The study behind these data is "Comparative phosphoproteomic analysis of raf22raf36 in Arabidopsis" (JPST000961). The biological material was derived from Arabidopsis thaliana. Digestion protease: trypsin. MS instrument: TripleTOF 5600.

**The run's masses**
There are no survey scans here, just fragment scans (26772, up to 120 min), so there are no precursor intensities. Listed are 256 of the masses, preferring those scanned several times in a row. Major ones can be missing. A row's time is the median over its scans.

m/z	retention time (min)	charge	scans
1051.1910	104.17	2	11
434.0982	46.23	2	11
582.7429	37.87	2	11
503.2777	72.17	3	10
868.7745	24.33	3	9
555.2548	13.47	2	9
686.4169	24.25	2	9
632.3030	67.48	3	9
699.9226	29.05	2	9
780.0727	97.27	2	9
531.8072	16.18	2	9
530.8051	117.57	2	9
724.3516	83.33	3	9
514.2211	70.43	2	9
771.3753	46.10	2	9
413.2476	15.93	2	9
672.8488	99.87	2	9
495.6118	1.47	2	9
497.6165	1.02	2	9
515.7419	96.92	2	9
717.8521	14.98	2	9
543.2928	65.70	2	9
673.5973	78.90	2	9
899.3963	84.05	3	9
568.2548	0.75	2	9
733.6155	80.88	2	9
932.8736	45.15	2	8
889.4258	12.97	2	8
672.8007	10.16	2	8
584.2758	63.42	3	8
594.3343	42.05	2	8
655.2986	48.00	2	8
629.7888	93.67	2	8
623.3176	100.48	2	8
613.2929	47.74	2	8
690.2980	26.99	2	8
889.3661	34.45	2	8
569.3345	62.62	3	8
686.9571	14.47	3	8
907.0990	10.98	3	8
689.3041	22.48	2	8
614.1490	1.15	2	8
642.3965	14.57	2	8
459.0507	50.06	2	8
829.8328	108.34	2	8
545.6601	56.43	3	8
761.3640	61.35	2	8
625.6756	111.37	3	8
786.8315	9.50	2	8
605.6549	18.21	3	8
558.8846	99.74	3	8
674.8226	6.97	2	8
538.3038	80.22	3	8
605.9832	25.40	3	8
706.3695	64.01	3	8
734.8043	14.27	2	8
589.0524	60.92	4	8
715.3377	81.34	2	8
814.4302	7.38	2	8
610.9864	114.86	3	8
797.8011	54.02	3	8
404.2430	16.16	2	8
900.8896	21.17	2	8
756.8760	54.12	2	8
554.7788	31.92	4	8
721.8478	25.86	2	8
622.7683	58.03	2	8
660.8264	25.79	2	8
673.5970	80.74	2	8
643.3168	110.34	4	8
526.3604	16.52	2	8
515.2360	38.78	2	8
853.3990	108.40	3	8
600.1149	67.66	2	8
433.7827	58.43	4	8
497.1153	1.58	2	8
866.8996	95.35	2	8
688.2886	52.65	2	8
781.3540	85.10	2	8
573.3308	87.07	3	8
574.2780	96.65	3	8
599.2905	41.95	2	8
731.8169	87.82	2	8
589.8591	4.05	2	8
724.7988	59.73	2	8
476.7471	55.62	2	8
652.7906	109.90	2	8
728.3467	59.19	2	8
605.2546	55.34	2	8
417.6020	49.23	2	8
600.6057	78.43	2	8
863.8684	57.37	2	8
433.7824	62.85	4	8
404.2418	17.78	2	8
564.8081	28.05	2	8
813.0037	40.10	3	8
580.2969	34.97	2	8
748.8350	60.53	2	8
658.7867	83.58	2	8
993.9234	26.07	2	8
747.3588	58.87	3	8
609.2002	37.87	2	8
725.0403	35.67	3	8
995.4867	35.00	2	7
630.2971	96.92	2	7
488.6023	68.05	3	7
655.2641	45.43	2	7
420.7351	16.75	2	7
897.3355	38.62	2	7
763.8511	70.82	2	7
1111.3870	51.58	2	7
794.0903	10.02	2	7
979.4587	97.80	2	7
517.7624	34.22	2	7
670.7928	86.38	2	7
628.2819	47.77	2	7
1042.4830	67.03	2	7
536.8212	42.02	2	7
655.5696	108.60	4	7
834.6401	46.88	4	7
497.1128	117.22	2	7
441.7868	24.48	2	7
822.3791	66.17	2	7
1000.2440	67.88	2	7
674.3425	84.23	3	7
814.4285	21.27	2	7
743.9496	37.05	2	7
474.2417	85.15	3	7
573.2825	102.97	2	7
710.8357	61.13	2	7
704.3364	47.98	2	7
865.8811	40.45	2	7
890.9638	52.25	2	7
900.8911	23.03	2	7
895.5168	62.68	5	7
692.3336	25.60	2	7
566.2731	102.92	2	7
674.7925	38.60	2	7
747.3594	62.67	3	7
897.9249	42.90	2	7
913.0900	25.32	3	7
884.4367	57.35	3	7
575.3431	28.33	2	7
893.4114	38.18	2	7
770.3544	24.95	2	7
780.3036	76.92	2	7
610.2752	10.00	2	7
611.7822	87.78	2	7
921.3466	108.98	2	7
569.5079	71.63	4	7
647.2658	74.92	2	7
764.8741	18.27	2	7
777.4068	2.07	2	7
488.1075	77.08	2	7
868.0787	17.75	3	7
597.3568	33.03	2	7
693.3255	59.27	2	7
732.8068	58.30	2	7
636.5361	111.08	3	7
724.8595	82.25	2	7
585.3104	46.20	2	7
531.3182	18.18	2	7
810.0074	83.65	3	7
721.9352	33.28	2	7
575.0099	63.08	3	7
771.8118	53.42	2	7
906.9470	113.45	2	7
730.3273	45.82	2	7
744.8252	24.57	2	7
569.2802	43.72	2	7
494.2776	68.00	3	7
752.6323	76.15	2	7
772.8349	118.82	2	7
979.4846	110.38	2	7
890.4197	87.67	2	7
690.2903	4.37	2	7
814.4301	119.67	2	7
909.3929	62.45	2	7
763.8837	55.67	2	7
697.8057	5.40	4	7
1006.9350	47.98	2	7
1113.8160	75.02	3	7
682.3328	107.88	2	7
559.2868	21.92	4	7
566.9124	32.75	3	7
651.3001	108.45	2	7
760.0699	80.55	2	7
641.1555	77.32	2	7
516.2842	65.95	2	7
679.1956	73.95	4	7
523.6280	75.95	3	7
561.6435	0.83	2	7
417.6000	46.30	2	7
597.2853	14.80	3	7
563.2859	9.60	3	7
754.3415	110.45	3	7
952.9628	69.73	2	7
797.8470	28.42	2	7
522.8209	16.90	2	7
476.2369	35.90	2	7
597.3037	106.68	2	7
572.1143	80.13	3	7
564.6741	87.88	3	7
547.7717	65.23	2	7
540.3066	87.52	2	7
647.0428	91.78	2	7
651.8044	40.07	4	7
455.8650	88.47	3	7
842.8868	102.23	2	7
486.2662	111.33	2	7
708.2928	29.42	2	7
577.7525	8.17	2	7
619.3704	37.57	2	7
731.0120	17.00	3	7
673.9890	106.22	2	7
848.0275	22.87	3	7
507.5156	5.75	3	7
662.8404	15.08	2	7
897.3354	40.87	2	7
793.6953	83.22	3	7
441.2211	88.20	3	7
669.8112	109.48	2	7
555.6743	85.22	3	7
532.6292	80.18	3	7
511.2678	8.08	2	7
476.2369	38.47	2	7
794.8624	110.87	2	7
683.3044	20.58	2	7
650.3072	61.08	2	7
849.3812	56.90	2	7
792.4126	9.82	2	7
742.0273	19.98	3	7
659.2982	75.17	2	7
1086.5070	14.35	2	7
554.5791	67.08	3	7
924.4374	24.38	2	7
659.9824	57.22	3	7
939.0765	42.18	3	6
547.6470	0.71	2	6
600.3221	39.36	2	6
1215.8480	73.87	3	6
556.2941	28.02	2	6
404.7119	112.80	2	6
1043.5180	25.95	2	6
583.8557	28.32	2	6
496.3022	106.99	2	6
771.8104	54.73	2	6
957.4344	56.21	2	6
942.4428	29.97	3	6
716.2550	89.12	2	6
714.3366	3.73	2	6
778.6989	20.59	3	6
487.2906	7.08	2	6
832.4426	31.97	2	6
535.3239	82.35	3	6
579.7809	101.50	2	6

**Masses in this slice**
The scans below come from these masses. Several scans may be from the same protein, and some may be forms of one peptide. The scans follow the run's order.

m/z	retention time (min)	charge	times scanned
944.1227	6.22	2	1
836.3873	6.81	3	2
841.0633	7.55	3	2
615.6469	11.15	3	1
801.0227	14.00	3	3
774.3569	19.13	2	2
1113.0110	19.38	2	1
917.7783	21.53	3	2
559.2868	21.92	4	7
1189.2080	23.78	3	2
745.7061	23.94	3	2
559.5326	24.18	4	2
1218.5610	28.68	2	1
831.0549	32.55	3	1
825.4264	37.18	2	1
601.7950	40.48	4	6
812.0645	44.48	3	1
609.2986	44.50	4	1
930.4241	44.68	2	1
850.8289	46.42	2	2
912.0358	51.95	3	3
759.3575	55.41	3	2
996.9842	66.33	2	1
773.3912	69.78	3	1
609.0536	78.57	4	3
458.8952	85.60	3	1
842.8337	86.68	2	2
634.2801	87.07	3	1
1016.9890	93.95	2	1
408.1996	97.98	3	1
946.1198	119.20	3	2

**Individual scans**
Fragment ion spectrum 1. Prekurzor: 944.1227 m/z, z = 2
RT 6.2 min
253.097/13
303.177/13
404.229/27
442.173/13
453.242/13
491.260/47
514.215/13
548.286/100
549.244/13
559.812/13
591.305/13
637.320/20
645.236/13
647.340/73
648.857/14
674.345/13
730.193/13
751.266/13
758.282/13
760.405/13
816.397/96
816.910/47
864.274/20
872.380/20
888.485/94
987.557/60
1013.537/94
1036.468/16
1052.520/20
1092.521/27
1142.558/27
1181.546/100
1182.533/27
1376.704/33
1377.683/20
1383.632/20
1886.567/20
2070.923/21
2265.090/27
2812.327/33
Candidates, best first: unassigned

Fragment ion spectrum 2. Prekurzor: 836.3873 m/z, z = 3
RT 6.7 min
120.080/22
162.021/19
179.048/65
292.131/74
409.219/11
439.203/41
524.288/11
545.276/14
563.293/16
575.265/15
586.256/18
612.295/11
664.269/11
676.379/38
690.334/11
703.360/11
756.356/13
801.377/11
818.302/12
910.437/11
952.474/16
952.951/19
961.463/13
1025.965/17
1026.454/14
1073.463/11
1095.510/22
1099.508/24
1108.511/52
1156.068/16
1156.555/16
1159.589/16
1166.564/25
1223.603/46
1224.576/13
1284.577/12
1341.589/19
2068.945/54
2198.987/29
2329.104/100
Candidates, best first: {"HTGPGILSM[Oxidation]ANAGPNTNGSQFFIC[Carbamidomethyl]": "probable"}
Source protein: Peptidyl-prolyl cis-trans isomerase CYP20-3, chloroplastic (CYP20-3, P34791)
Identified fragments: 120.080 [imm(F)]; 179.048 [y1]; 292.131 [y2]; 439.203 [y3]; 545.276 [b6-H2O]; 563.293 [b6]; 575.265 [b12-NH3++]; 612.295 [b13++]; 676.379 [b7]; 910.437 [b9]; 961.463 [b20++]; 1025.965 [b21-H2O++]; 1026.454 [b21-NH3++]; 1073.463 [y9]; 1095.510 [b11]; 1099.508 [b22-H2O++]; 1108.511 [b22++]; 1156.068 [b23-H2O++]; 1156.555 [b23-NH3++]; 1159.589 [b13-CH4SO]; 1166.564 [b12]; 1223.603 [b13]; 1284.577 [y11]; 1341.589 [y12]; 2068.945 [b21]; 2198.987 [b22-NH3]; 2329.104 [b23]

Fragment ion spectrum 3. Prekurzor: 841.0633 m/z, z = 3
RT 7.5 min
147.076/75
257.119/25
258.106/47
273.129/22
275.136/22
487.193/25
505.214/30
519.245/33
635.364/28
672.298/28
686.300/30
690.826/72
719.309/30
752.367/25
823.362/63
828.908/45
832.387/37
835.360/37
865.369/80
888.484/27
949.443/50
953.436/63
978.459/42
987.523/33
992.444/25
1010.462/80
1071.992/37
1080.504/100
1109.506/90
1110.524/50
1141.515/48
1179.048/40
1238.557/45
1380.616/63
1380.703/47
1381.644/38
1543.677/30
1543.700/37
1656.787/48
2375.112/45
Candidates, best first: {"DDINSAHSLGVEAAYINQNFSQQ": "probable"}
Source protein: Eukaryotic translation initiation factor 3 subunit D (TIF3D1, P56820)
Identified fragments: 147.076 [y1]; 258.106 [y2-NH3]; 275.136 [y2]; 690.826 [b14++]; 828.908 [b16++]; 865.369 [y7]; 953.436 [b9]; 978.459 [y8]; 992.444 [b10-H2O]; 1010.462 [b10]; 1071.992 [b20-NH3++]; 1080.504 [b20++]; 1109.506 [b11]; 1141.515 [y9]; 1179.048 [b22-H2O++]; 1238.557 [b12]; 1380.616 [b14]; 1543.700 [b15]; 1656.787 [b16]; 2375.112 [b22]

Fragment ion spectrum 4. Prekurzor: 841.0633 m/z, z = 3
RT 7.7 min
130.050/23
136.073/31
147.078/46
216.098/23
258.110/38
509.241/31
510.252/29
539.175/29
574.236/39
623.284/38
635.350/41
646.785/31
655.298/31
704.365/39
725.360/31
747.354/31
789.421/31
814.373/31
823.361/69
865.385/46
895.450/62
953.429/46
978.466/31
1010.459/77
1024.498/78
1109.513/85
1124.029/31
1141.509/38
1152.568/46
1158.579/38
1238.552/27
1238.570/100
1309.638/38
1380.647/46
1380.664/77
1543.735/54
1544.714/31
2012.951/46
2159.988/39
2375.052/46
The same precursor as scan 3 and at about the same time. Recurring here: that scan's b9, b10, b11, b12, y1, y7, y8 and y9.
Candidates, best first: {"DDINSAHSLGVEAAYINQNFSQQ": "probable"}
Source protein: Eukaryotic translation initiation factor 3 subunit D (TIF3D1, P56820)
Identified fragments: 130.050 [y1-NH3]; 136.073 [imm(Y)]; 147.078 [y1]; 216.098 [int(SQ)]; 258.110 [y2-NH3]; 509.241 [y4]; 623.284 [y5]; 646.785 [b13-NH3++]; 655.298 [b13++]; 865.385 [y7]; 953.429 [b9]; 978.466 [y8]; 1010.459 [b10]; 1109.513 [b11]; 1124.029 [b21++]; 1141.509 [y9]; 1238.570 [b12]; 1380.647 [b14]; 2012.951 [b19]; 2159.988 [b20]; 2375.052 [b22]

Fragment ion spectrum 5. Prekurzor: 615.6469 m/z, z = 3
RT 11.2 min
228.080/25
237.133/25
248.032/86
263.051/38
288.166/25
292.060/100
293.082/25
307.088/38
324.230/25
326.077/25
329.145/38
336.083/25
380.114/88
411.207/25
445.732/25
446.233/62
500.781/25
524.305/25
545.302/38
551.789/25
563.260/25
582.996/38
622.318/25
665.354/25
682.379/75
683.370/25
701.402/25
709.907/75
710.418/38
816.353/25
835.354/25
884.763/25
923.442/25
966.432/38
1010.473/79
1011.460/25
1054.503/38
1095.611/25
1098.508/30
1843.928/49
Candidates, best first: {"S[Phospho]ASTPLLNSLVHVSSPR": "uncertain", "SAST[Phospho]PLLNSLVHVSSPR": "outside chance", "SAS[Phospho]TPLLNSLVHVSSPR": "outside chance"}
These differ only in where the modification sits.
Source protein: Tetratricopeptide repeat (TPR)-like superfamily protein (At5g20190, F4K464)
Identified fragments for the first candidate: 326.077 [b3]; 329.145 [b4-H3PO4]; 446.233 [y4]; 545.302 [y5]; 582.996 [parent-H3PO4+++]; 701.402 [y13-NH3++]; 709.907 [y13++]

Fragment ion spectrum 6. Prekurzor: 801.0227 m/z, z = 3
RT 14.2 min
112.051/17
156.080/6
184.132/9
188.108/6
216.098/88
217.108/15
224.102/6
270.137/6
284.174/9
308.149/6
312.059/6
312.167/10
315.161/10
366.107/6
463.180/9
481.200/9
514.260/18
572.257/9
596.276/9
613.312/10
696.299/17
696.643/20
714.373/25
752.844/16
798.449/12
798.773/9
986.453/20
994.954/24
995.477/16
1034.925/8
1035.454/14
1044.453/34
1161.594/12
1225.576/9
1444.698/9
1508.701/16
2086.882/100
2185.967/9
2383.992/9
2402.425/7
Candidates, best first: {"TNVPDAQS[Phospho]PGEM[Oxidation]NLHTVETHK": "probable"}
Source protein: Chromatin structure-remodeling complex protein SYD (SYD, F4IHS2)
Identified fragments: 216.098 [b2]; 284.174 [y2]; 315.161 [b3]; 514.260 [y4]; 613.312 [y10++]; 696.299 [y18+++]; 714.373 [y6]; 994.954 [y18-H3PO4++]; 1034.925 [y18-H2O++]; 1035.454 [y18-NH3++]; 1161.594 [y10-CH4SO]; 1225.576 [y10]; 1508.701 [y13]; 2086.882 [y18]; 2185.967 [y19]

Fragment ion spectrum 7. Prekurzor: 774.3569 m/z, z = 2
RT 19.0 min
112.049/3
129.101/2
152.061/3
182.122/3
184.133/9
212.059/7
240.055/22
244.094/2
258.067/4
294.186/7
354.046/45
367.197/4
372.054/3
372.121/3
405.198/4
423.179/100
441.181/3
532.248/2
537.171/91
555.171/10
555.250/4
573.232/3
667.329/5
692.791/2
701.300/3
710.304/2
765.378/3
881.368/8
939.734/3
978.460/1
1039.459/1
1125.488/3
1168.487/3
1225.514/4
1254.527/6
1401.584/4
Candidates, best first: {"KGHGENEEPFEFK": "probable"}
Source protein: Peptidyl-prolyl cis-trans isomerase FKBP62 (FKBP62, Q38931)
Identified fragments: 129.101 [y1-H2O]; 441.181 [b8++]; 667.329 [y5]; 692.791 [b12-NH3++]; 701.300 [b12++]; 710.304 [y12++]; 881.368 [b8]; 1039.459 [y8]; 1125.488 [b10]; 1168.487 [y9]; 1225.514 [y10]; 1254.527 [b11]; 1401.584 [b12]

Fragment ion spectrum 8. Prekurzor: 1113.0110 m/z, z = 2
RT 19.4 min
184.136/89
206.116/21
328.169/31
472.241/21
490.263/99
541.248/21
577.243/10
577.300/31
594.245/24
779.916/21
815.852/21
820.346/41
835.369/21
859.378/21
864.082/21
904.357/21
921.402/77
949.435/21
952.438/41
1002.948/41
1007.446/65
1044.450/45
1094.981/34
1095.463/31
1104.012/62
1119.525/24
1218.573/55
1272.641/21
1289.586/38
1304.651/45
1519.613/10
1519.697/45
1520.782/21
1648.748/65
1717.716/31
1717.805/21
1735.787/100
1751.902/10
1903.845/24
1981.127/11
Candidates, best first: {"NNVPEHETPTVATEESPATTT": "secure"}
Source protein: Dehydrin COR47 (COR47, P31168)
Identified fragments: 472.241 [y5-H2O]; 820.346 [b7]; 835.369 [y8]; 859.378 [b16-H2O++]; 921.402 [b8]; 949.435 [y18++]; 952.438 [b18++]; 1002.948 [b19++]; 1007.446 [y10]; 1104.012 [parent-H2O++]; 1119.525 [b10]; 1218.573 [b11]; 1519.697 [b14]; 1648.748 [b15]; 1735.787 [b16]; 1903.845 [b18]

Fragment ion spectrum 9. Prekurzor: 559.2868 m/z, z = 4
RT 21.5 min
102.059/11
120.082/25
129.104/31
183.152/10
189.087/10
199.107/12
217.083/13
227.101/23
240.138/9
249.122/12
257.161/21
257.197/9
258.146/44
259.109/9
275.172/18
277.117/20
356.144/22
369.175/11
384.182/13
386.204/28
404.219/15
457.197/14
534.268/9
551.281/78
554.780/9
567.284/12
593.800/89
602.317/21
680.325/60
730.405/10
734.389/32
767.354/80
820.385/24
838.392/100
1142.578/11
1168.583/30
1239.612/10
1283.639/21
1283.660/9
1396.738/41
Candidates, best first: {"KKDETKPEETPIASEFEQK": "secure"}
Source protein: Dehydrin ERD14 (ERD14, P42763)
Identified fragments: 120.082 [imm(F)]; 129.104 [b2++]; 189.087 [int(SE-CO)]; 199.107 [int(TP)]; 217.083 [int(SE)]; 227.101 [int(PE)]; 249.122 [int(EF-CO)]; 257.161 [y2-H2O]; 257.197 [b2]; 258.146 [y2-NH3]; 259.109 [int(EF-H2O)]; 275.172 [y2]; 277.117 [int(EF)]; 356.144 [int(PEE)]; 384.182 [y6++]; 386.204 [y3-H2O]; 404.219 [y3]; 534.268 [b9-H2O++]; 551.281 [y4]; 554.780 [parent-H2O++++]; 593.800 [b10++]; 602.317 [b5]; 680.325 [y5]; 730.405 [b6]; 734.389 [b13++]; 767.354 [y6]; 820.385 [y7-H2O]; 838.392 [y7]; 1168.583 [b10-H2O]; 1283.639 [b11]; 1396.738 [b12]

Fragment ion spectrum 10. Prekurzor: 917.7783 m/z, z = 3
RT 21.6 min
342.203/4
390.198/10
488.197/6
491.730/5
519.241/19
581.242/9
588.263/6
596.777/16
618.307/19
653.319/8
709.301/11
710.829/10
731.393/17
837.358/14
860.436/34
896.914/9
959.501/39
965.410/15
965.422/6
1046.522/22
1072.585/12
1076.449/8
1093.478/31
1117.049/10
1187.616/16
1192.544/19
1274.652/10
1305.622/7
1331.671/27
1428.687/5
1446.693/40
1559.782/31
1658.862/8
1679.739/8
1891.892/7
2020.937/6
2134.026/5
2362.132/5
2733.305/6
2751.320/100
Candidates, best first: {"SNNHQQQQQVLDGSDIVELVENEK": "secure"}
Source protein: EF-hand domain-containing protein (AXX17_At4g44130, A0A178V2T0)
Identified fragments: 342.203 [int(IVE)]; 390.198 [y3]; 519.241 [y4]; 581.242 [b5]; 588.263 [b10-NH3++]; 596.777 [b10++]; 618.307 [y5]; 653.319 [b11++]; 709.301 [b6]; 710.829 [b12++]; 731.393 [y6]; 837.358 [b7]; 860.436 [y7]; 896.914 [b16++]; 959.501 [y8]; 965.422 [b8]; 1072.585 [y9]; 1076.449 [b9-NH3]; 1093.478 [b9]; 1117.049 [b20++]; 1187.616 [y10]; 1192.544 [b10]; 1274.652 [y11]; 1305.622 [b11]; 1331.671 [y12]; 1428.687 [y13-H2O]; 1446.693 [y13]; 1559.782 [y14]; 1658.862 [y15]; 1679.739 [b15]; 1891.892 [b17]; 2020.937 [b18]; 2134.026 [b19]; 2362.132 [b21]; 2751.320 [parent]

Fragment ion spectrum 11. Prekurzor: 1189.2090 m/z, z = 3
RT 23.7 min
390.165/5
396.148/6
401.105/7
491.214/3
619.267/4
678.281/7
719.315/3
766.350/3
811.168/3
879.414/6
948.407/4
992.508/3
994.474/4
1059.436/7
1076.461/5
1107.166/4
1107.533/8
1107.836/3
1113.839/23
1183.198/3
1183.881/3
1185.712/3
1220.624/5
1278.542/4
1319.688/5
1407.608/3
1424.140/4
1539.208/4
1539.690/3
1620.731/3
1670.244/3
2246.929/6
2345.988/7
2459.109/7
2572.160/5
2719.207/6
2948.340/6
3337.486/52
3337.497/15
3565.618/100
Candidates, best first: {"DIPYETQFLLVESNDGSHLESDGANGVEC[Carbamidomethyl]NQK": "secure"}
Source protein: Probable galactinol--sucrose galactosyltransferase 6 (RFS6, Q8RX87)
Identified fragments: 390.165 [int(PYE)]; 491.214 [int(PYET)]; 678.281 [y5]; 719.315 [b6]; 948.407 [y8]; 1059.436 [y20++]; 1076.461 [y10]; 1107.533 [b9]; 1183.198 [parent-H2O+++]; 1220.624 [b10]; 1278.542 [y12]; 1319.688 [b11]; 1407.608 [y13]; 1424.140 [y26++]; 1539.208 [y28++]; 1620.731 [y29++]; 2246.929 [y21]; 2345.988 [y22]; 2459.109 [y23]; 2572.160 [y24]; 2719.207 [y25]; 2948.340 [y27]; 3337.497 [y30]; 3565.618 [parent]

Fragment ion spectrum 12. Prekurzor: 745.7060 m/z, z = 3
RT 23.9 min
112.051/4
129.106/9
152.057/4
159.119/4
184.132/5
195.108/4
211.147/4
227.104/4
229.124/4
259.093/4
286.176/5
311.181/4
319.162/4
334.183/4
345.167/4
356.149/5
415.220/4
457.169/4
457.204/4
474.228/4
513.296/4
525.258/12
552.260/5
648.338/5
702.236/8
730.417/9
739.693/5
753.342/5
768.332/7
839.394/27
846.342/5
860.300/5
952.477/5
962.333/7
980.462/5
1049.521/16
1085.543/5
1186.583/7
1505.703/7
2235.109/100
Relative to scan 9, the neutral mass is about 0.98 Da heavier. Shared peaks include scan 9's b6. Shifted by that mass: that scan's y4 to 552.260, y6 to 768.332.
Candidates, best first: {"KKDETKPEETPIASEFEQ[Deamidated]K": "probable"}
Source protein: Dehydrin ERD14 (ERD14, P42763)
Identified fragments: 525.258 [y9++]; 552.260 [y4]; 730.417 [b6]; 739.693 [parent-H2O+++]; 753.342 [y13++]; 768.332 [y6]; 839.394 [y7]; 952.477 [y8]; 980.462 [b17++]; 1049.521 [y9]; 1085.543 [b9]; 1186.583 [b10]; 1505.703 [y13]

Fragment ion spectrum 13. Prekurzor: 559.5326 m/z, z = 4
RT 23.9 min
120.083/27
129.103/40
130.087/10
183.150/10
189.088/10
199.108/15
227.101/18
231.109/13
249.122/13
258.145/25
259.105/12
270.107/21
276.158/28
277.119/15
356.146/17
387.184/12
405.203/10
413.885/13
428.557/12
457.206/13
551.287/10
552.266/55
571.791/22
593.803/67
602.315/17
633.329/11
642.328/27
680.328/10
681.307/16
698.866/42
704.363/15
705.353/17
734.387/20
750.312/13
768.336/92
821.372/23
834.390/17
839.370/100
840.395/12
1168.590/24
Relative to scan 9, this peptide measures about 0.98 Da heavier. Recurring here: that scan's b2++, b5, b10++ and b13++. Moved by the same mass: scan 9's y2 to 276.158, y3 to 405.203, y4 to 552.266, y5 to 681.307, y6 to 768.336.
Candidates, best first: {"KKDETKPEETPIASEFEQ[Deamidated]K": "secure"}
Source protein: Dehydrin ERD14 (ERD14, P42763)
Identified fragments: 120.083 [imm(F)]; 129.103 [b2++]; 130.087 [y1-NH3]; 199.108 [int(TP)]; 227.101 [int(PE)]; 249.122 [int(EF-CO)]; 258.145 [y2-H2O]; 259.105 [int(EF-H2O)]; 276.158 [y2]; 277.119 [int(EF)]; 356.146 [int(PEE)]; 387.184 [y3-H2O]; 405.203 [y3]; 428.557 [b11+++]; 552.266 [y4]; 593.803 [b10++]; 602.315 [b5]; 633.329 [b11-H2O++]; 642.328 [b11++]; 681.307 [y5]; 698.866 [b12++]; 734.387 [b13++]; 768.336 [y6]; 821.372 [y7-H2O]; 839.370 [y7]; 1168.590 [b10-H2O]

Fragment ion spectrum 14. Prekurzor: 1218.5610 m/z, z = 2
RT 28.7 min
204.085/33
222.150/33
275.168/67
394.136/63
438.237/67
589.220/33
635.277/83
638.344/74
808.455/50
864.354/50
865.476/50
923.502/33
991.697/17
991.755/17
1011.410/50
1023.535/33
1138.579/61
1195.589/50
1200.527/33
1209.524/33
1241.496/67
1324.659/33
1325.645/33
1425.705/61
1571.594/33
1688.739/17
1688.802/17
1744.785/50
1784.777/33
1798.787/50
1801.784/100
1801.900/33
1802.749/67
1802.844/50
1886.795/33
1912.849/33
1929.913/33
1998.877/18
Candidates, best first: {"DFMIQGGDFTEGN[Deamidated]GTGGISIYGAK": "probable"}
Source protein: Peptidyl-prolyl cis-trans isomerase CYP20-3, chloroplastic (CYP20-3, P34791)
Identified fragments: 275.168 [y3]; 394.136 [b3]; 438.237 [y4]; 635.277 [b5]; 638.344 [y6]; 808.455 [y8]; 864.354 [b8]; 865.476 [y9]; 1011.410 [b9]; 1023.535 [y11]; 1138.579 [y12]; 1195.589 [y13]; 1241.496 [b11]; 1324.659 [y14]; 1425.705 [y15]; 1744.785 [y18]; 1784.777 [y19-NH3]; 1798.787 [b18]; 1912.849 [y20-NH3]; 1929.913 [y20]; 1998.877 [b20]

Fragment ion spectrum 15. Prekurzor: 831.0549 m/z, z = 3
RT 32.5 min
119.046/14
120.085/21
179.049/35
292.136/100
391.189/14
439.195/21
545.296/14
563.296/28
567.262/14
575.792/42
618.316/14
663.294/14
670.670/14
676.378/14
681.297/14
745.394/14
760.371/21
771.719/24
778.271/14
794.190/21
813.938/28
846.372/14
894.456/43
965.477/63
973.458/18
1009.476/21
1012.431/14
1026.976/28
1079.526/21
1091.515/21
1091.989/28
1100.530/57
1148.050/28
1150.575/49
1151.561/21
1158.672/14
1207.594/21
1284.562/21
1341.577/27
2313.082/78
Compared with scan 2, the neutral mass is about 16.00 Da lighter. Shared peaks include scan 2's b6, b7, y1, y2, y3, y11 and y12. Moved by the same mass, divided by the ion's charge: that scan's b9 to 894.456, b11 to 1079.526, b12 to 1150.575, b13 to 1207.594, b22++ to 1100.530.
Candidates, best first: {"HTGPGILSMANAGPNTNGSQFFIC[Carbamidomethyl]": "probable"}
Source protein: Peptidyl-prolyl cis-trans isomerase CYP20-3, chloroplastic (CYP20-3, P34791)
Identified fragments: 179.049 [y1]; 292.136 [y2]; 439.195 [y3]; 563.296 [b6]; 575.792 [b12++]; 676.378 [b7]; 745.394 [b8-H2O]; 760.371 [b16++]; 894.456 [b9]; 965.477 [b10]; 1026.976 [b21++]; 1079.526 [b11]; 1091.515 [b22-H2O++]; 1091.989 [b22-NH3++]; 1100.530 [b22++]; 1148.050 [b23-H2O++]; 1150.575 [b12]; 1207.594 [b13]; 1284.562 [y11]; 1341.577 [y12]; 2313.082 [b23]

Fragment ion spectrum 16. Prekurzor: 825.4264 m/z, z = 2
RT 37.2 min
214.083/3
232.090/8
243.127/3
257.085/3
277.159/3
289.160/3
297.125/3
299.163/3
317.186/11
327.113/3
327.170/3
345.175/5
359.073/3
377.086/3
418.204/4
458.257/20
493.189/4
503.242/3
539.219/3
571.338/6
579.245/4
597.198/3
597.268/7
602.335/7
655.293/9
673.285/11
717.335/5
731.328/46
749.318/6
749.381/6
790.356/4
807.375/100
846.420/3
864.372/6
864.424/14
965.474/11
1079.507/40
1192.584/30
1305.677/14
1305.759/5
Candidates, best first: {"SSGIIINTFDALENR": "secure"}
Source protein: UDP-glycosyltransferase 88A1 (UGT88A1, Q9LK73)
Identified fragments: 214.083 [b3-H2O]; 232.090 [b3]; 289.160 [y2]; 327.170 [b4-H2O]; 345.175 [b4]; 418.204 [y3]; 458.257 [b5]; 571.338 [b6]; 602.335 [y5]; 846.420 [y7-H2O]; 864.424 [y7]; 965.474 [y8]; 1079.507 [y9]; 1192.584 [y10]; 1305.677 [y11]

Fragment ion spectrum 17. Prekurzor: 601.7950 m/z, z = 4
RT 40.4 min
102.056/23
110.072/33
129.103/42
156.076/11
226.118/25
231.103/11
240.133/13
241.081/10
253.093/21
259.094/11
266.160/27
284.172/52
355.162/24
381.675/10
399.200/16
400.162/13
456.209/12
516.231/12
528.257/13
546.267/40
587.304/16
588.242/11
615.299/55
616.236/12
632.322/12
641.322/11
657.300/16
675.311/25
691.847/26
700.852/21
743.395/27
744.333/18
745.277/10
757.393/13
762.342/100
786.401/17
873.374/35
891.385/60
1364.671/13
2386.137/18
Candidates, best first: {"KEEEVKPQETTTLESEFDHK": "secure"}
Source protein: Dehydrin COR47 (COR47, P31168)
Identified fragments: 102.056 [imm(E)]; 110.072 [imm(H)]; 129.103 [y1-H2O]; 226.118 [int(PQ)]; 240.133 [b2-H2O]; 241.081 [int(EE-H2O)]; 253.093 [int(DH)]; 259.094 [int(EE)]; 266.160 [y2-H2O]; 284.172 [y2]; 355.162 [int(PQE)]; 381.675 [y6++]; 399.200 [y3]; 400.162 [int(FDH)]; 456.209 [int(PQET)]; 516.231 [b4]; 528.257 [y4-H2O]; 546.267 [y4]; 587.304 [a5]; 615.299 [b5]; 641.322 [b11-H2O++]; 657.300 [y5-H2O]; 675.311 [y5]; 691.847 [b12-H2O++]; 700.852 [b12++]; 743.395 [b6]; 744.333 [y6-H2O]; 757.393 [b13++]; 762.342 [y6]; 873.374 [y7-H2O]; 891.385 [y7]

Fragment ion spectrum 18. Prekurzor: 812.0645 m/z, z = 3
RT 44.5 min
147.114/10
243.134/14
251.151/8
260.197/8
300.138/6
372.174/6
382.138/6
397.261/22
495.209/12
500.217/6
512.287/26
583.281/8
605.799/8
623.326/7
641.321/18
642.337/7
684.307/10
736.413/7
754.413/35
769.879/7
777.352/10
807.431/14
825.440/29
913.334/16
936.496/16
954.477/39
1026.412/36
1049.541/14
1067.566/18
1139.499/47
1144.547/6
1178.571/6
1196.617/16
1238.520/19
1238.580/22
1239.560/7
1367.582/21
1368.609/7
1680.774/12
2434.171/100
Candidates, best first: {"DSNDGSEHALLVELEALEN[Deamidated]HLK": "secure"}
Source protein: Glutathione S-transferase DHAR1, mitochondrial (DHAR1, Q9FWR4)
Identified fragments: 147.114 [y1]; 243.134 [int(EL)]; 251.151 [int(HL)]; 260.197 [y2]; 372.174 [int(ELE)]; 382.138 [int(EN[Deamidated]H)]; 397.261 [y3]; 512.287 [y4]; 623.326 [y5-H2O]; 641.321 [y5]; 684.307 [b13++]; 736.413 [y6-H2O]; 754.413 [y6]; 807.431 [y7-H2O]; 825.440 [y7]; 913.334 [b9]; 936.496 [y8-H2O]; 954.477 [y8]; 1026.412 [b10]; 1067.566 [y9]; 1139.499 [b11]; 1144.547 [b21++]; 1196.617 [y10]; 1238.580 [b12]; 1367.582 [b13]; 1680.774 [b16]; 2434.171 [parent]

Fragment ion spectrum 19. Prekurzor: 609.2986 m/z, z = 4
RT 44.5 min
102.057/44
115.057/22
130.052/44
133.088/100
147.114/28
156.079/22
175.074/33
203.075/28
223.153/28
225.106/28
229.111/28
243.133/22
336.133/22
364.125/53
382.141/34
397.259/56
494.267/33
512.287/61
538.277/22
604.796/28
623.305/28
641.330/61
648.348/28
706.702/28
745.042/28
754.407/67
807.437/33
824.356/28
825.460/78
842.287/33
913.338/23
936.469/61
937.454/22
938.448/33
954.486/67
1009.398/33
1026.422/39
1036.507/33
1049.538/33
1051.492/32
Same neutral mass as scan 18, in a different charge state and at about the same time. Recurring here: that scan's b9, b10, y1, y3, y4, y5, y6 and y8.
Candidates, best first: {"DSNDGSEHALLVELEALEN[Deamidated]HLK": "secure"}
Source protein: Glutathione S-transferase DHAR1, mitochondrial (DHAR1, Q9FWR4)
Identified fragments: 102.057 [imm(E)]; 133.088 [y3+++]; 147.114 [y1]; 175.074 [a2]; 364.125 [int(EN[Deamidated]H-H2O)]; 382.141 [int(EN[Deamidated]H)]; 397.259 [y3]; 512.287 [y4]; 604.796 [parent-H2O++++]; 641.330 [y5]; 648.348 [y11++]; 706.702 [y19+++]; 754.407 [y6]; 807.437 [y7-H2O]; 825.460 [y7]; 842.287 [b8]; 913.338 [b9]; 936.469 [y8-H2O]; 937.454 [y8-NH3]; 954.486 [y8]; 1009.398 [b10-NH3]; 1026.422 [b10]

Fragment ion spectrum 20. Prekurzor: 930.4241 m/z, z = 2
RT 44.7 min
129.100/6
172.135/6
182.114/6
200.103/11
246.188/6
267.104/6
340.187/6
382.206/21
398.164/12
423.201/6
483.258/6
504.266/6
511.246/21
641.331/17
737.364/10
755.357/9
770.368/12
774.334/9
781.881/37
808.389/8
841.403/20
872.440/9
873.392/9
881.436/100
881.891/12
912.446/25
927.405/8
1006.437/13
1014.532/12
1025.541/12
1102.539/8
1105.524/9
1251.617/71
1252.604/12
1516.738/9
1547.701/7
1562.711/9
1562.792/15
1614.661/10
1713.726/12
Candidates, best first: {"AQIS[Phospho]EPELAAEHEEVK": "secure"}
Source protein: Dehydrin COR47 (COR47, P31168)
Identified fragments: 200.103 [b2]; 340.187 [int(PEL)]; 382.206 [b4-H3PO4]; 504.266 [y4]; 511.246 [b5-H3PO4]; 641.331 [y5]; 770.368 [y6]; 774.334 [y13++]; 781.881 [y14-H3PO4++]; 808.389 [b15-H3PO4++]; 841.403 [y7]; 881.436 [parent-H3PO4++]; 912.446 [y8]; 1025.541 [y9]; 1251.617 [y11]; 1562.792 [y14-H3PO4]; 1614.661 [b14]; 1713.726 [b15]

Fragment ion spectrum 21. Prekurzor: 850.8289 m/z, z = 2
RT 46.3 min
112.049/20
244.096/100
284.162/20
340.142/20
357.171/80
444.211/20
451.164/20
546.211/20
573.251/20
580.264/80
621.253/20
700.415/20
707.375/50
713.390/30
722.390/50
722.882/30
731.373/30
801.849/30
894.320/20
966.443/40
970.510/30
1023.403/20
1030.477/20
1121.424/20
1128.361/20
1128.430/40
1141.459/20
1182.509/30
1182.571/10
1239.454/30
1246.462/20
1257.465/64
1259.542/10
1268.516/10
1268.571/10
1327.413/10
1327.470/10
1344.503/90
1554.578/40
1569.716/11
Candidates, best first: {"DQLSESM[Oxidation]SFSS[Phospho]QMK": "outside chance", "DQLSESM[Oxidation]SFS[Phospho]SQMK": "outside chance", "DQLSESM[Oxidation]S[Phospho]FSSQMK": "outside chance", "DQLSESMSFSS[Phospho]QM[Oxidation]K": "outside chance"}
These differ only in where the modification sits.
Source protein: 1,4-alpha-glucan branching enzyme (AT9943_LOCUS18239, A0A7G2F5C1)
Identified fragments for the first candidate: 244.096 [b2]; 357.171 [b3]; 444.211 [b4]; 573.251 [b5]; 801.849 [parent-H3PO4++]; 1023.403 [b9-H2O]; 1128.430 [b10]; 1239.454 [y10-H2O]; 1257.465 [y10]; 1327.470 [y11-NH3]; 1344.503 [y11]; 1554.578 [b13]

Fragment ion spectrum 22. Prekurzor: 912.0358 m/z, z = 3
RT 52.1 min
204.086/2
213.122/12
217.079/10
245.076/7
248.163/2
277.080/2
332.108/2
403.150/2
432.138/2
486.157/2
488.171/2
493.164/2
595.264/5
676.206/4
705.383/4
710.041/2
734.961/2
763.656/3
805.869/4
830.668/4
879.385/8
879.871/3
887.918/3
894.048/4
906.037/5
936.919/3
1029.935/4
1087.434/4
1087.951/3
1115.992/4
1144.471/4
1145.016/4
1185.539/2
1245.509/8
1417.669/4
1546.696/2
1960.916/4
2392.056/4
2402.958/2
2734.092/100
Candidates, best first: {"DESDGGDGET[Phospho]ESQRLDEEEQTVTK": "uncertain", "DESDGGDGETES[Phospho]QRLDEEEQTVTK": "uncertain", "DESDGGDGETESQRLDEEEQT[Phospho]VTK": "outside chance"}
These differ only in where the modification sits.
Source protein: Protein PLASTID MOVEMENT IMPAIRED 1 (PMI1, Q9C8E6)
Identified fragments for the first candidate: 217.079 [a2]; 245.076 [b2]; 248.163 [y2]; 332.108 [b3]; 676.206 [b7]; 705.383 [y6]; 879.385 [parent-H3PO4+++]; 887.918 [y15-H3PO4++]; 906.037 [parent-H2O+++]; 936.919 [y15++]; 1029.935 [y17++]; 1115.992 [y19++]; 1144.471 [y20++]; 1245.509 [y22++]; 1960.916 [y17-H3PO4]; 2392.056 [y22-H3PO4]; 2402.958 [y21]; 2734.092 [parent]

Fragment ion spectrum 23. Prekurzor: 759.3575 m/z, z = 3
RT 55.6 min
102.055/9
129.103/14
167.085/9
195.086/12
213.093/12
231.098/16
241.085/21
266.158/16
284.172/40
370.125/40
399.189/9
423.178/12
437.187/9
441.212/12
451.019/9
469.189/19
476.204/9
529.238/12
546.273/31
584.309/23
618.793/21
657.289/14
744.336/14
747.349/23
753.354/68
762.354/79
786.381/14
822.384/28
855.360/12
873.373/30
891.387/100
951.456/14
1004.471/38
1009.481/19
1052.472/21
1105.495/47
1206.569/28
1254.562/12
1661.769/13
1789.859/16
Compared with scan 17, this peptide measures about 128.10 Da lighter. Recurring here: scan 17's y2, y4, y6 and y7.
Candidates, best first: {"EEEVKPQETTTLESEFDHK": "secure"}
Source protein: Dehydrin COR47 (COR47, P31168)
Identified fragments: 102.055 [a1]; 129.103 [y1-H2O]; 231.098 [a2]; 241.085 [b2-H2O]; 284.172 [y2]; 370.125 [b3-H2O]; 437.187 [y7-H2O++]; 469.189 [b4-H2O]; 529.238 [y4-NH3]; 546.273 [y4]; 744.336 [y6-H2O]; 753.354 [parent-H2O+++]; 762.354 [y6]; 873.373 [y7-H2O]; 891.387 [y7]; 951.456 [b8-H2O]; 1004.471 [y8]; 1009.481 [y17++]; 1206.569 [y10]; 1661.769 [y14]; 1789.859 [y15]

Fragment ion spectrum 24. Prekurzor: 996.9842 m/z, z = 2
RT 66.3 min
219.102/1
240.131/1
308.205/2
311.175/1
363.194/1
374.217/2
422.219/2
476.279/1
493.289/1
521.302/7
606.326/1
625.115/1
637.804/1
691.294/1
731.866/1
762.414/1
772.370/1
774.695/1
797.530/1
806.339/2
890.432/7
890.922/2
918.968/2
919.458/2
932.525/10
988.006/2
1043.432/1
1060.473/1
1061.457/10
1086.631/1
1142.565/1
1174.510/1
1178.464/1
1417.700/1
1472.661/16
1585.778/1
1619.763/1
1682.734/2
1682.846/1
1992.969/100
Candidates, best first: {"VGGPPLPSGGLPGTDN[Deamidated]SDQAR": "probable"}
Source protein: Oxygen-evolving enhancer protein 3-2, chloroplastic (PSBQ2, Q41932)
Identified fragments: 311.175 [b4]; 374.217 [y3]; 521.302 [b6]; 691.294 [y6]; 762.414 [b9]; 806.339 [y7]; 890.432 [y18++]; 932.525 [b11]; 1043.432 [y10-H2O]; 1061.457 [y10]; 1174.510 [y11]; 1417.700 [b16]; 1472.661 [y15]; 1619.763 [b18]; 1992.969 [parent]

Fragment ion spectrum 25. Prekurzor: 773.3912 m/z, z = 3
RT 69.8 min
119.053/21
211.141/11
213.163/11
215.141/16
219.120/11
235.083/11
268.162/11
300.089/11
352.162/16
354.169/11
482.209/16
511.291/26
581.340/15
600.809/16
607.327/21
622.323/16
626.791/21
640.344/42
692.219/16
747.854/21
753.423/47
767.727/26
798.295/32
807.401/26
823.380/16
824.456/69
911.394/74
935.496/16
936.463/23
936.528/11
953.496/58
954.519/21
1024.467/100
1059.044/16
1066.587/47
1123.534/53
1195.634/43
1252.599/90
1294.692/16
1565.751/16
Candidates, best first: {"SNDGSEHALLVELEALENHLK": "secure"}
Source protein: Glutathione S-transferase DHAR1, mitochondrial (DHAR1, Q9FWR4)
Identified fragments: 511.291 [y4]; 622.323 [y5-H2O]; 626.791 [b12++]; 640.344 [y5]; 747.854 [b14++]; 753.423 [y6]; 767.727 [parent-NH3+++]; 798.295 [b8]; 824.456 [y7]; 911.394 [b9]; 935.496 [y8-H2O]; 936.463 [y8-NH3]; 953.496 [y8]; 1024.467 [b10]; 1059.044 [y19++]; 1066.587 [y9]; 1123.534 [b11]; 1195.634 [y10]; 1252.599 [b12]; 1294.692 [y11]; 1565.751 [b15]

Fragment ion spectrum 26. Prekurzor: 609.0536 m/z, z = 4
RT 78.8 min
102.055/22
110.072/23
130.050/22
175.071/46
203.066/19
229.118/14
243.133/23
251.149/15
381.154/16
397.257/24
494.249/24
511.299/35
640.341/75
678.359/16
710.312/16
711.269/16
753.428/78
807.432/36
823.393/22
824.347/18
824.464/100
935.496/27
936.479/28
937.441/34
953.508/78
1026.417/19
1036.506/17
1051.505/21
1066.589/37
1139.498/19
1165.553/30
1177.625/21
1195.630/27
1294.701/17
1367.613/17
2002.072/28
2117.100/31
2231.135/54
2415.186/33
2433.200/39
Against scan 19, the neutral mass is about 0.98 Da lighter. Shared peaks include that scan's b10 and y3. Shifted by that mass: that scan's y4 to 511.299, y5 to 640.341, y6 to 753.428, y7 to 824.464, y8 to 953.508.
Candidates, best first: {"DSNDGSEHALLVELEALENHLK": "secure"}
Source protein: Glutathione S-transferase DHAR1, mitochondrial (DHAR1, Q9FWR4)
Identified fragments: 102.055 [imm(E)]; 110.072 [imm(H)]; 175.071 [a2]; 203.066 [b2]; 229.118 [int(VE)]; 243.133 [int(EL)]; 251.149 [int(HL)]; 381.154 [int(ENH)]; 397.257 [y3]; 511.299 [y4]; 640.341 [y5]; 753.428 [y6]; 807.432 [y7-NH3]; 824.464 [y7]; 935.496 [y8-H2O]; 936.479 [y8-NH3]; 953.508 [y8]; 1026.417 [b10]; 1066.589 [y9]; 1139.498 [b11]; 1177.625 [y10-H2O]; 1195.630 [y10]; 1294.701 [y11]; 1367.613 [b13]; 2002.072 [y18]; 2117.100 [y19]; 2231.135 [y20]; 2433.200 [parent]

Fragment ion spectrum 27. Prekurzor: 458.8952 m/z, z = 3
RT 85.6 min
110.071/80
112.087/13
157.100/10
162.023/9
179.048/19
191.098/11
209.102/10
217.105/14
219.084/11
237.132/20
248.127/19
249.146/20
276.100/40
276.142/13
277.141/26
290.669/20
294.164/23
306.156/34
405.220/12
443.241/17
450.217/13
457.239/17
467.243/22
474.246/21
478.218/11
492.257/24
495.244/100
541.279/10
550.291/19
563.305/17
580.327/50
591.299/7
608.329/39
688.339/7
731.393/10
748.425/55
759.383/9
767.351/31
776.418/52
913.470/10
Candidates, best first: {"RHSNIPAHVSPC[Carbamidomethyl]": "secure"}
Source protein: Small ribosomal subunit protein uS17z (RPS11A, P16181) (or a close relative)
Identified fragments: 110.071 [imm(H)]; 112.087 [imm(R-NH3)]; 179.048 [y1]; 209.102 [int(AH)]; 248.127 [b4++]; 276.100 [y2]; 277.141 [b2-NH3]; 294.164 [b2]; 306.156 [int(PAH)]; 457.239 [b8++]; 478.218 [b4-NH3]; 492.257 [int(PAHVS)]; 495.244 [b4]; 541.279 [b10-H2O++]; 550.291 [b10++]; 580.327 [a5]; 591.299 [b5-NH3]; 608.329 [b5]; 688.339 [b6-NH3]; 748.425 [a7]; 759.383 [b7-NH3]; 767.351 [y7]; 776.418 [b7]; 913.470 [b8]

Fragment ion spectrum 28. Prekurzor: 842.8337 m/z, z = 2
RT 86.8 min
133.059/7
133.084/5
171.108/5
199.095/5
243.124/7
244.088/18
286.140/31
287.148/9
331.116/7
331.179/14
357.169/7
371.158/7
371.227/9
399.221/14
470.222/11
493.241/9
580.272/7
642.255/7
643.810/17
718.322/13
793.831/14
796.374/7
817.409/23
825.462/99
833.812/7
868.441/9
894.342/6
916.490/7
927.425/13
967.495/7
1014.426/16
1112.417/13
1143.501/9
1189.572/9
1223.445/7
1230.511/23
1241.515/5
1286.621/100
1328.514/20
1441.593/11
Candidates, best first: {"DQLSESMS[Phospho]FSSQMK": "probable", "DQLSESMSFS[Phospho]SQMK": "outside chance"}
These differ only in where the modification sits.
Source protein: 1,4-alpha-glucan branching enzyme (AT9943_LOCUS18239, A0A7G2F5C1)
Identified fragments for the first candidate: 493.241 [y4]; 580.272 [y5]; 793.831 [parent-H3PO4++]; 796.374 [y7-H3PO4]; 833.812 [parent-H2O++]; 894.342 [y7]; 1014.426 [y9-H3PO4]; 1112.417 [y9]; 1143.501 [y10-H3PO4]; 1223.445 [y10-H2O]; 1230.511 [y11-H3PO4]; 1328.514 [y11]; 1441.593 [y12]

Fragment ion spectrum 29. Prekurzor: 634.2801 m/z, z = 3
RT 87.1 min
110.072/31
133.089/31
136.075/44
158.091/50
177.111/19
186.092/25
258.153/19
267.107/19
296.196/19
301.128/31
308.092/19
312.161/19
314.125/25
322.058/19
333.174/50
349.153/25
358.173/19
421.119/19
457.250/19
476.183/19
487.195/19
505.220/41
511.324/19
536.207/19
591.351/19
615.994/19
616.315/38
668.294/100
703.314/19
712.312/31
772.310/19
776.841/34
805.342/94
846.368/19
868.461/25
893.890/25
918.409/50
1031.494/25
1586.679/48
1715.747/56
Candidates, best first: {"NAYIC[Glutathione]LIHYGDGEK": "probable"}
Source protein: Large ribosomal subunit protein uL2cz/uL2cy (rpl2-A, P56791)
Identified fragments: 110.072 [imm(H)]; 136.075 [imm(Y)]; 158.091 [a2]; 301.128 [int(HY)]; 333.174 [y3]; 349.153 [b3]; 505.220 [y5]; 668.294 [y6]; 772.310 [int(C[Glutathione]LIH)]; 776.841 [y11++]; 805.342 [y7]; 893.890 [y13++]; 1715.747 [y12]

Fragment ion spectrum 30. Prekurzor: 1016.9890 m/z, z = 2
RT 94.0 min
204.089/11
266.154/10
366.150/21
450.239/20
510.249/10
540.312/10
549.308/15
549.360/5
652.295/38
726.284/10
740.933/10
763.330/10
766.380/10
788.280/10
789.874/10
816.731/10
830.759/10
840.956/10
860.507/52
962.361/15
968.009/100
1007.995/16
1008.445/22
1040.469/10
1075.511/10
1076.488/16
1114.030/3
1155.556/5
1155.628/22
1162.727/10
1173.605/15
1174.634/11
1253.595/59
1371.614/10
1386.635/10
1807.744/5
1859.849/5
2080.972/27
Candidates, best first: {"[Gln->pyro-Glu]-QEPVNTKPES[Phospho]PTLVFQR": "probable"}
Source protein: Transcription factor TCP10 (TCP10, O82277)
Identified fragments: 450.239 [y3]; 540.312 [int(PVNTK)]; 549.308 [y4]; 652.295 [b6]; 789.874 [y13-H2O++]; 860.507 [y7]; 968.009 [parent-H3PO4++]; 1007.995 [parent-H2O++]; 1075.511 [b10-H3PO4]; 1155.628 [y10-H3PO4]; 1253.595 [y10]

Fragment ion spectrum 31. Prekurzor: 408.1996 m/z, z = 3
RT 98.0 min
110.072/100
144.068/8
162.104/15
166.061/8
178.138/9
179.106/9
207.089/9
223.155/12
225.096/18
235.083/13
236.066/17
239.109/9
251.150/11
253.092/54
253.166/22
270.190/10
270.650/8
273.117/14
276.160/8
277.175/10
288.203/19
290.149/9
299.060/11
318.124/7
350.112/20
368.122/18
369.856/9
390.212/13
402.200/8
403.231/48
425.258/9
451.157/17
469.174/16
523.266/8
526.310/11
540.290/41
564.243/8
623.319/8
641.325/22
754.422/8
Candidates, best first: {"DHDTLTHLRD": "secure"}
Source protein: Thylakoid lumenal 19 kDa protein, chloroplastic (At3g63540, P82658)
Identified fragments: 110.072 [imm(H)]; 223.155 [int(HL-CO)]; 225.096 [a2]; 235.083 [b4++]; 251.150 [int(HL)]; 253.092 [b2]; 270.650 [y4++]; 273.117 [y2-NH3]; 290.149 [y2]; 350.112 [b3-H2O]; 368.122 [b3]; 369.856 [y9+++]; 402.200 [parent-H2O+++]; 403.231 [y3]; 451.157 [b4-H2O]; 469.174 [b4]; 523.266 [y4-NH3]; 540.290 [y4]; 564.243 [b5-H2O]; 623.319 [y5-H2O]; 641.325 [y5]; 754.422 [y6]

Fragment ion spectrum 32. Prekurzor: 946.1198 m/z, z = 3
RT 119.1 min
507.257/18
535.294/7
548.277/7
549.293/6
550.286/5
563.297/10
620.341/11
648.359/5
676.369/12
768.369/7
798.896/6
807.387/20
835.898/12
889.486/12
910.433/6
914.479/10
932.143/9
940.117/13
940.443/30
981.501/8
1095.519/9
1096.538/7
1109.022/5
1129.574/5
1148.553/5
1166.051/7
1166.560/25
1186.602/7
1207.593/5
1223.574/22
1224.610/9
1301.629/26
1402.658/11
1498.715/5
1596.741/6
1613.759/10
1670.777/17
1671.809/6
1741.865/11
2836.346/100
Compared with scan 2, the neutral mass is about 329.20 Da heavier. Shared peaks include scan 2's b6, b7, b9, b11 and b12. Moved by the same mass: that scan's y9 to 1402.658 (y12 here), y11 to 1613.759 (y14 here), y12 to 1670.777 (y15 here).
Candidates, best first: {"HTGPGILSM[Oxidation]ANAGPNTN[Deamidated]GSQFFIC[Carbamidomethyl]TVK": "secure"}
Source protein: Peptidyl-prolyl cis-trans isomerase CYP20-3, chloroplastic (CYP20-3, P34791)
Identified fragments: 507.257 [y4]; 535.294 [a6]; 548.277 [b11++]; 563.297 [b6]; 620.341 [y5]; 676.369 [b7]; 768.369 [b16++]; 807.387 [y14++]; 835.898 [y15++]; 910.433 [b9]; 914.479 [y7]; 940.117 [parent-H2O+++]; 940.443 [parent-NH3+++]; 981.501 [b10]; 1095.519 [b11]; 1109.022 [b22++]; 1129.574 [y9]; 1148.553 [b12-H2O]; 1166.560 [b12]; 1186.602 [y10]; 1223.574 [b13]; 1301.629 [y11]; 1402.658 [y12]; 1498.715 [y13-H2O]; 1596.741 [y14-NH3]; 1613.759 [y14]; 1670.777 [y15]; 2836.346 [parent]

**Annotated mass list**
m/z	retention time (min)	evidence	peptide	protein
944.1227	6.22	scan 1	unlabelled	-
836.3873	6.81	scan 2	HTGPGILSM[Oxidation]ANAGPNTNGSQFFIC[Carbamidomethyl]	CYP20-3
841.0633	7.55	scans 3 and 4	DDINSAHSLGVEAAYINQNFSQQ	TIF3D1
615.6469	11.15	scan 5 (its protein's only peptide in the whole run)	S[Phospho]ASTPLLNSLVHVSSPR (site uncertain)	Tetratricopeptide repeat (TPR)-like superfamily protein (F4K464) (rests on one peptide)
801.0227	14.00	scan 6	TNVPDAQS[Phospho]PGEM[Oxidation]NLHTVETHK	SYD
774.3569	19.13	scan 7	KGHGENEEPFEFK	FKBP62
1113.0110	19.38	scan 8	NNVPEHETPTVATEESPATTT	COR47
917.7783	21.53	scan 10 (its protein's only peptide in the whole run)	SNNHQQQQQVLDGSDIVELVENEK	EF-hand domain-containing protein (A0A178V2T0) (rests on one peptide)
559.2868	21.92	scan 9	KKDETKPEETPIASEFEQK	ERD14
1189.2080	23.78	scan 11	DIPYETQFLLVESNDGSHLESDGANGVEC[Carbamidomethyl]NQK	RFS6
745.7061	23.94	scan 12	KKDETKPEETPIASEFEQ[Deamidated]K	ERD14
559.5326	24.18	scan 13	KKDETKPEETPIASEFEQ[Deamidated]K	ERD14
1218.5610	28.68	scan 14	DFMIQGGDFTEGN[Deamidated]GTGGISIYGAK	CYP20-3
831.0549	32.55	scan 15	HTGPGILSMANAGPNTNGSQFFIC[Carbamidomethyl]	CYP20-3
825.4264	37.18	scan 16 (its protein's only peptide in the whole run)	SSGIIINTFDALENR	UGT88A1 (rests on one peptide)
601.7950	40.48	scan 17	KEEEVKPQETTTLESEFDHK	COR47
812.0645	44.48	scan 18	DSNDGSEHALLVELEALEN[Deamidated]HLK	DHAR1
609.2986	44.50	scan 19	DSNDGSEHALLVELEALEN[Deamidated]HLK	DHAR1
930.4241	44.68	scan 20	AQIS[Phospho]EPELAAEHEEVK	COR47
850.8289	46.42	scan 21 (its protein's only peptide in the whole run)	DQLSESM[Oxidation]SFSS[Phospho]QMK (site uncertain)	1,4-alpha-glucan branching enzyme (A0A7G2F5C1) (rests on one peptide)
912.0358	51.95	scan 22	DESDGGDGET[Phospho]ESQRLDEEEQTVTK (site uncertain)	PMI1
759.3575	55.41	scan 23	EEEVKPQETTTLESEFDHK	COR47
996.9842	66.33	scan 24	VGGPPLPSGGLPGTDN[Deamidated]SDQAR	PSBQ2
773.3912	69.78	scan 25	SNDGSEHALLVELEALENHLK	DHAR1
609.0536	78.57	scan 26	DSNDGSEHALLVELEALENHLK	DHAR1
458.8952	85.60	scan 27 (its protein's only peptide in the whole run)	RHSNIPAHVSPC[Carbamidomethyl]	RPS11A (or a close relative) (rests on one peptide)
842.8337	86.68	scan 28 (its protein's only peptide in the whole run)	DQLSESMS[Phospho]FSSQMK (site uncertain)	1,4-alpha-glucan branching enzyme (A0A7G2F5C1) (rests on one peptide)
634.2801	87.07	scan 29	NAYIC[Glutathione]LIHYGDGEK	rpl2-A
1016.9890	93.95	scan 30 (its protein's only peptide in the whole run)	[Gln->pyro-Glu]-QEPVNTKPES[Phospho]PTLVFQR	TCP10 (rests on one peptide)
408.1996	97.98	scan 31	DHDTLTHLRD	At3g63540
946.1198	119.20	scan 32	HTGPGILSM[Oxidation]ANAGPNTN[Deamidated]GSQFFIC[Carbamidomethyl]TVK	CYP20-3

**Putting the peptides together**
- Scans 2, 14, 15 and 32: 3 peptides of Peptidyl-prolyl cis-trans isomerase CYP20-3, chloroplastic (CYP20-3, P34791). These scans cover residues 150-173 and 183-209 of its 260 residues.
- Scans 8, 17, 20 and 23: 4 peptides of Dehydrin COR47 (COR47, P31168). These scans cover residues 7-27 and 41-76 of its 265 residues.
- Scans 18, 19, 25 and 26: 2 peptides of Glutathione S-transferase DHAR1, mitochondrial (DHAR1, Q9FWR4). These scans cover residues 114-135 of its 213 residues.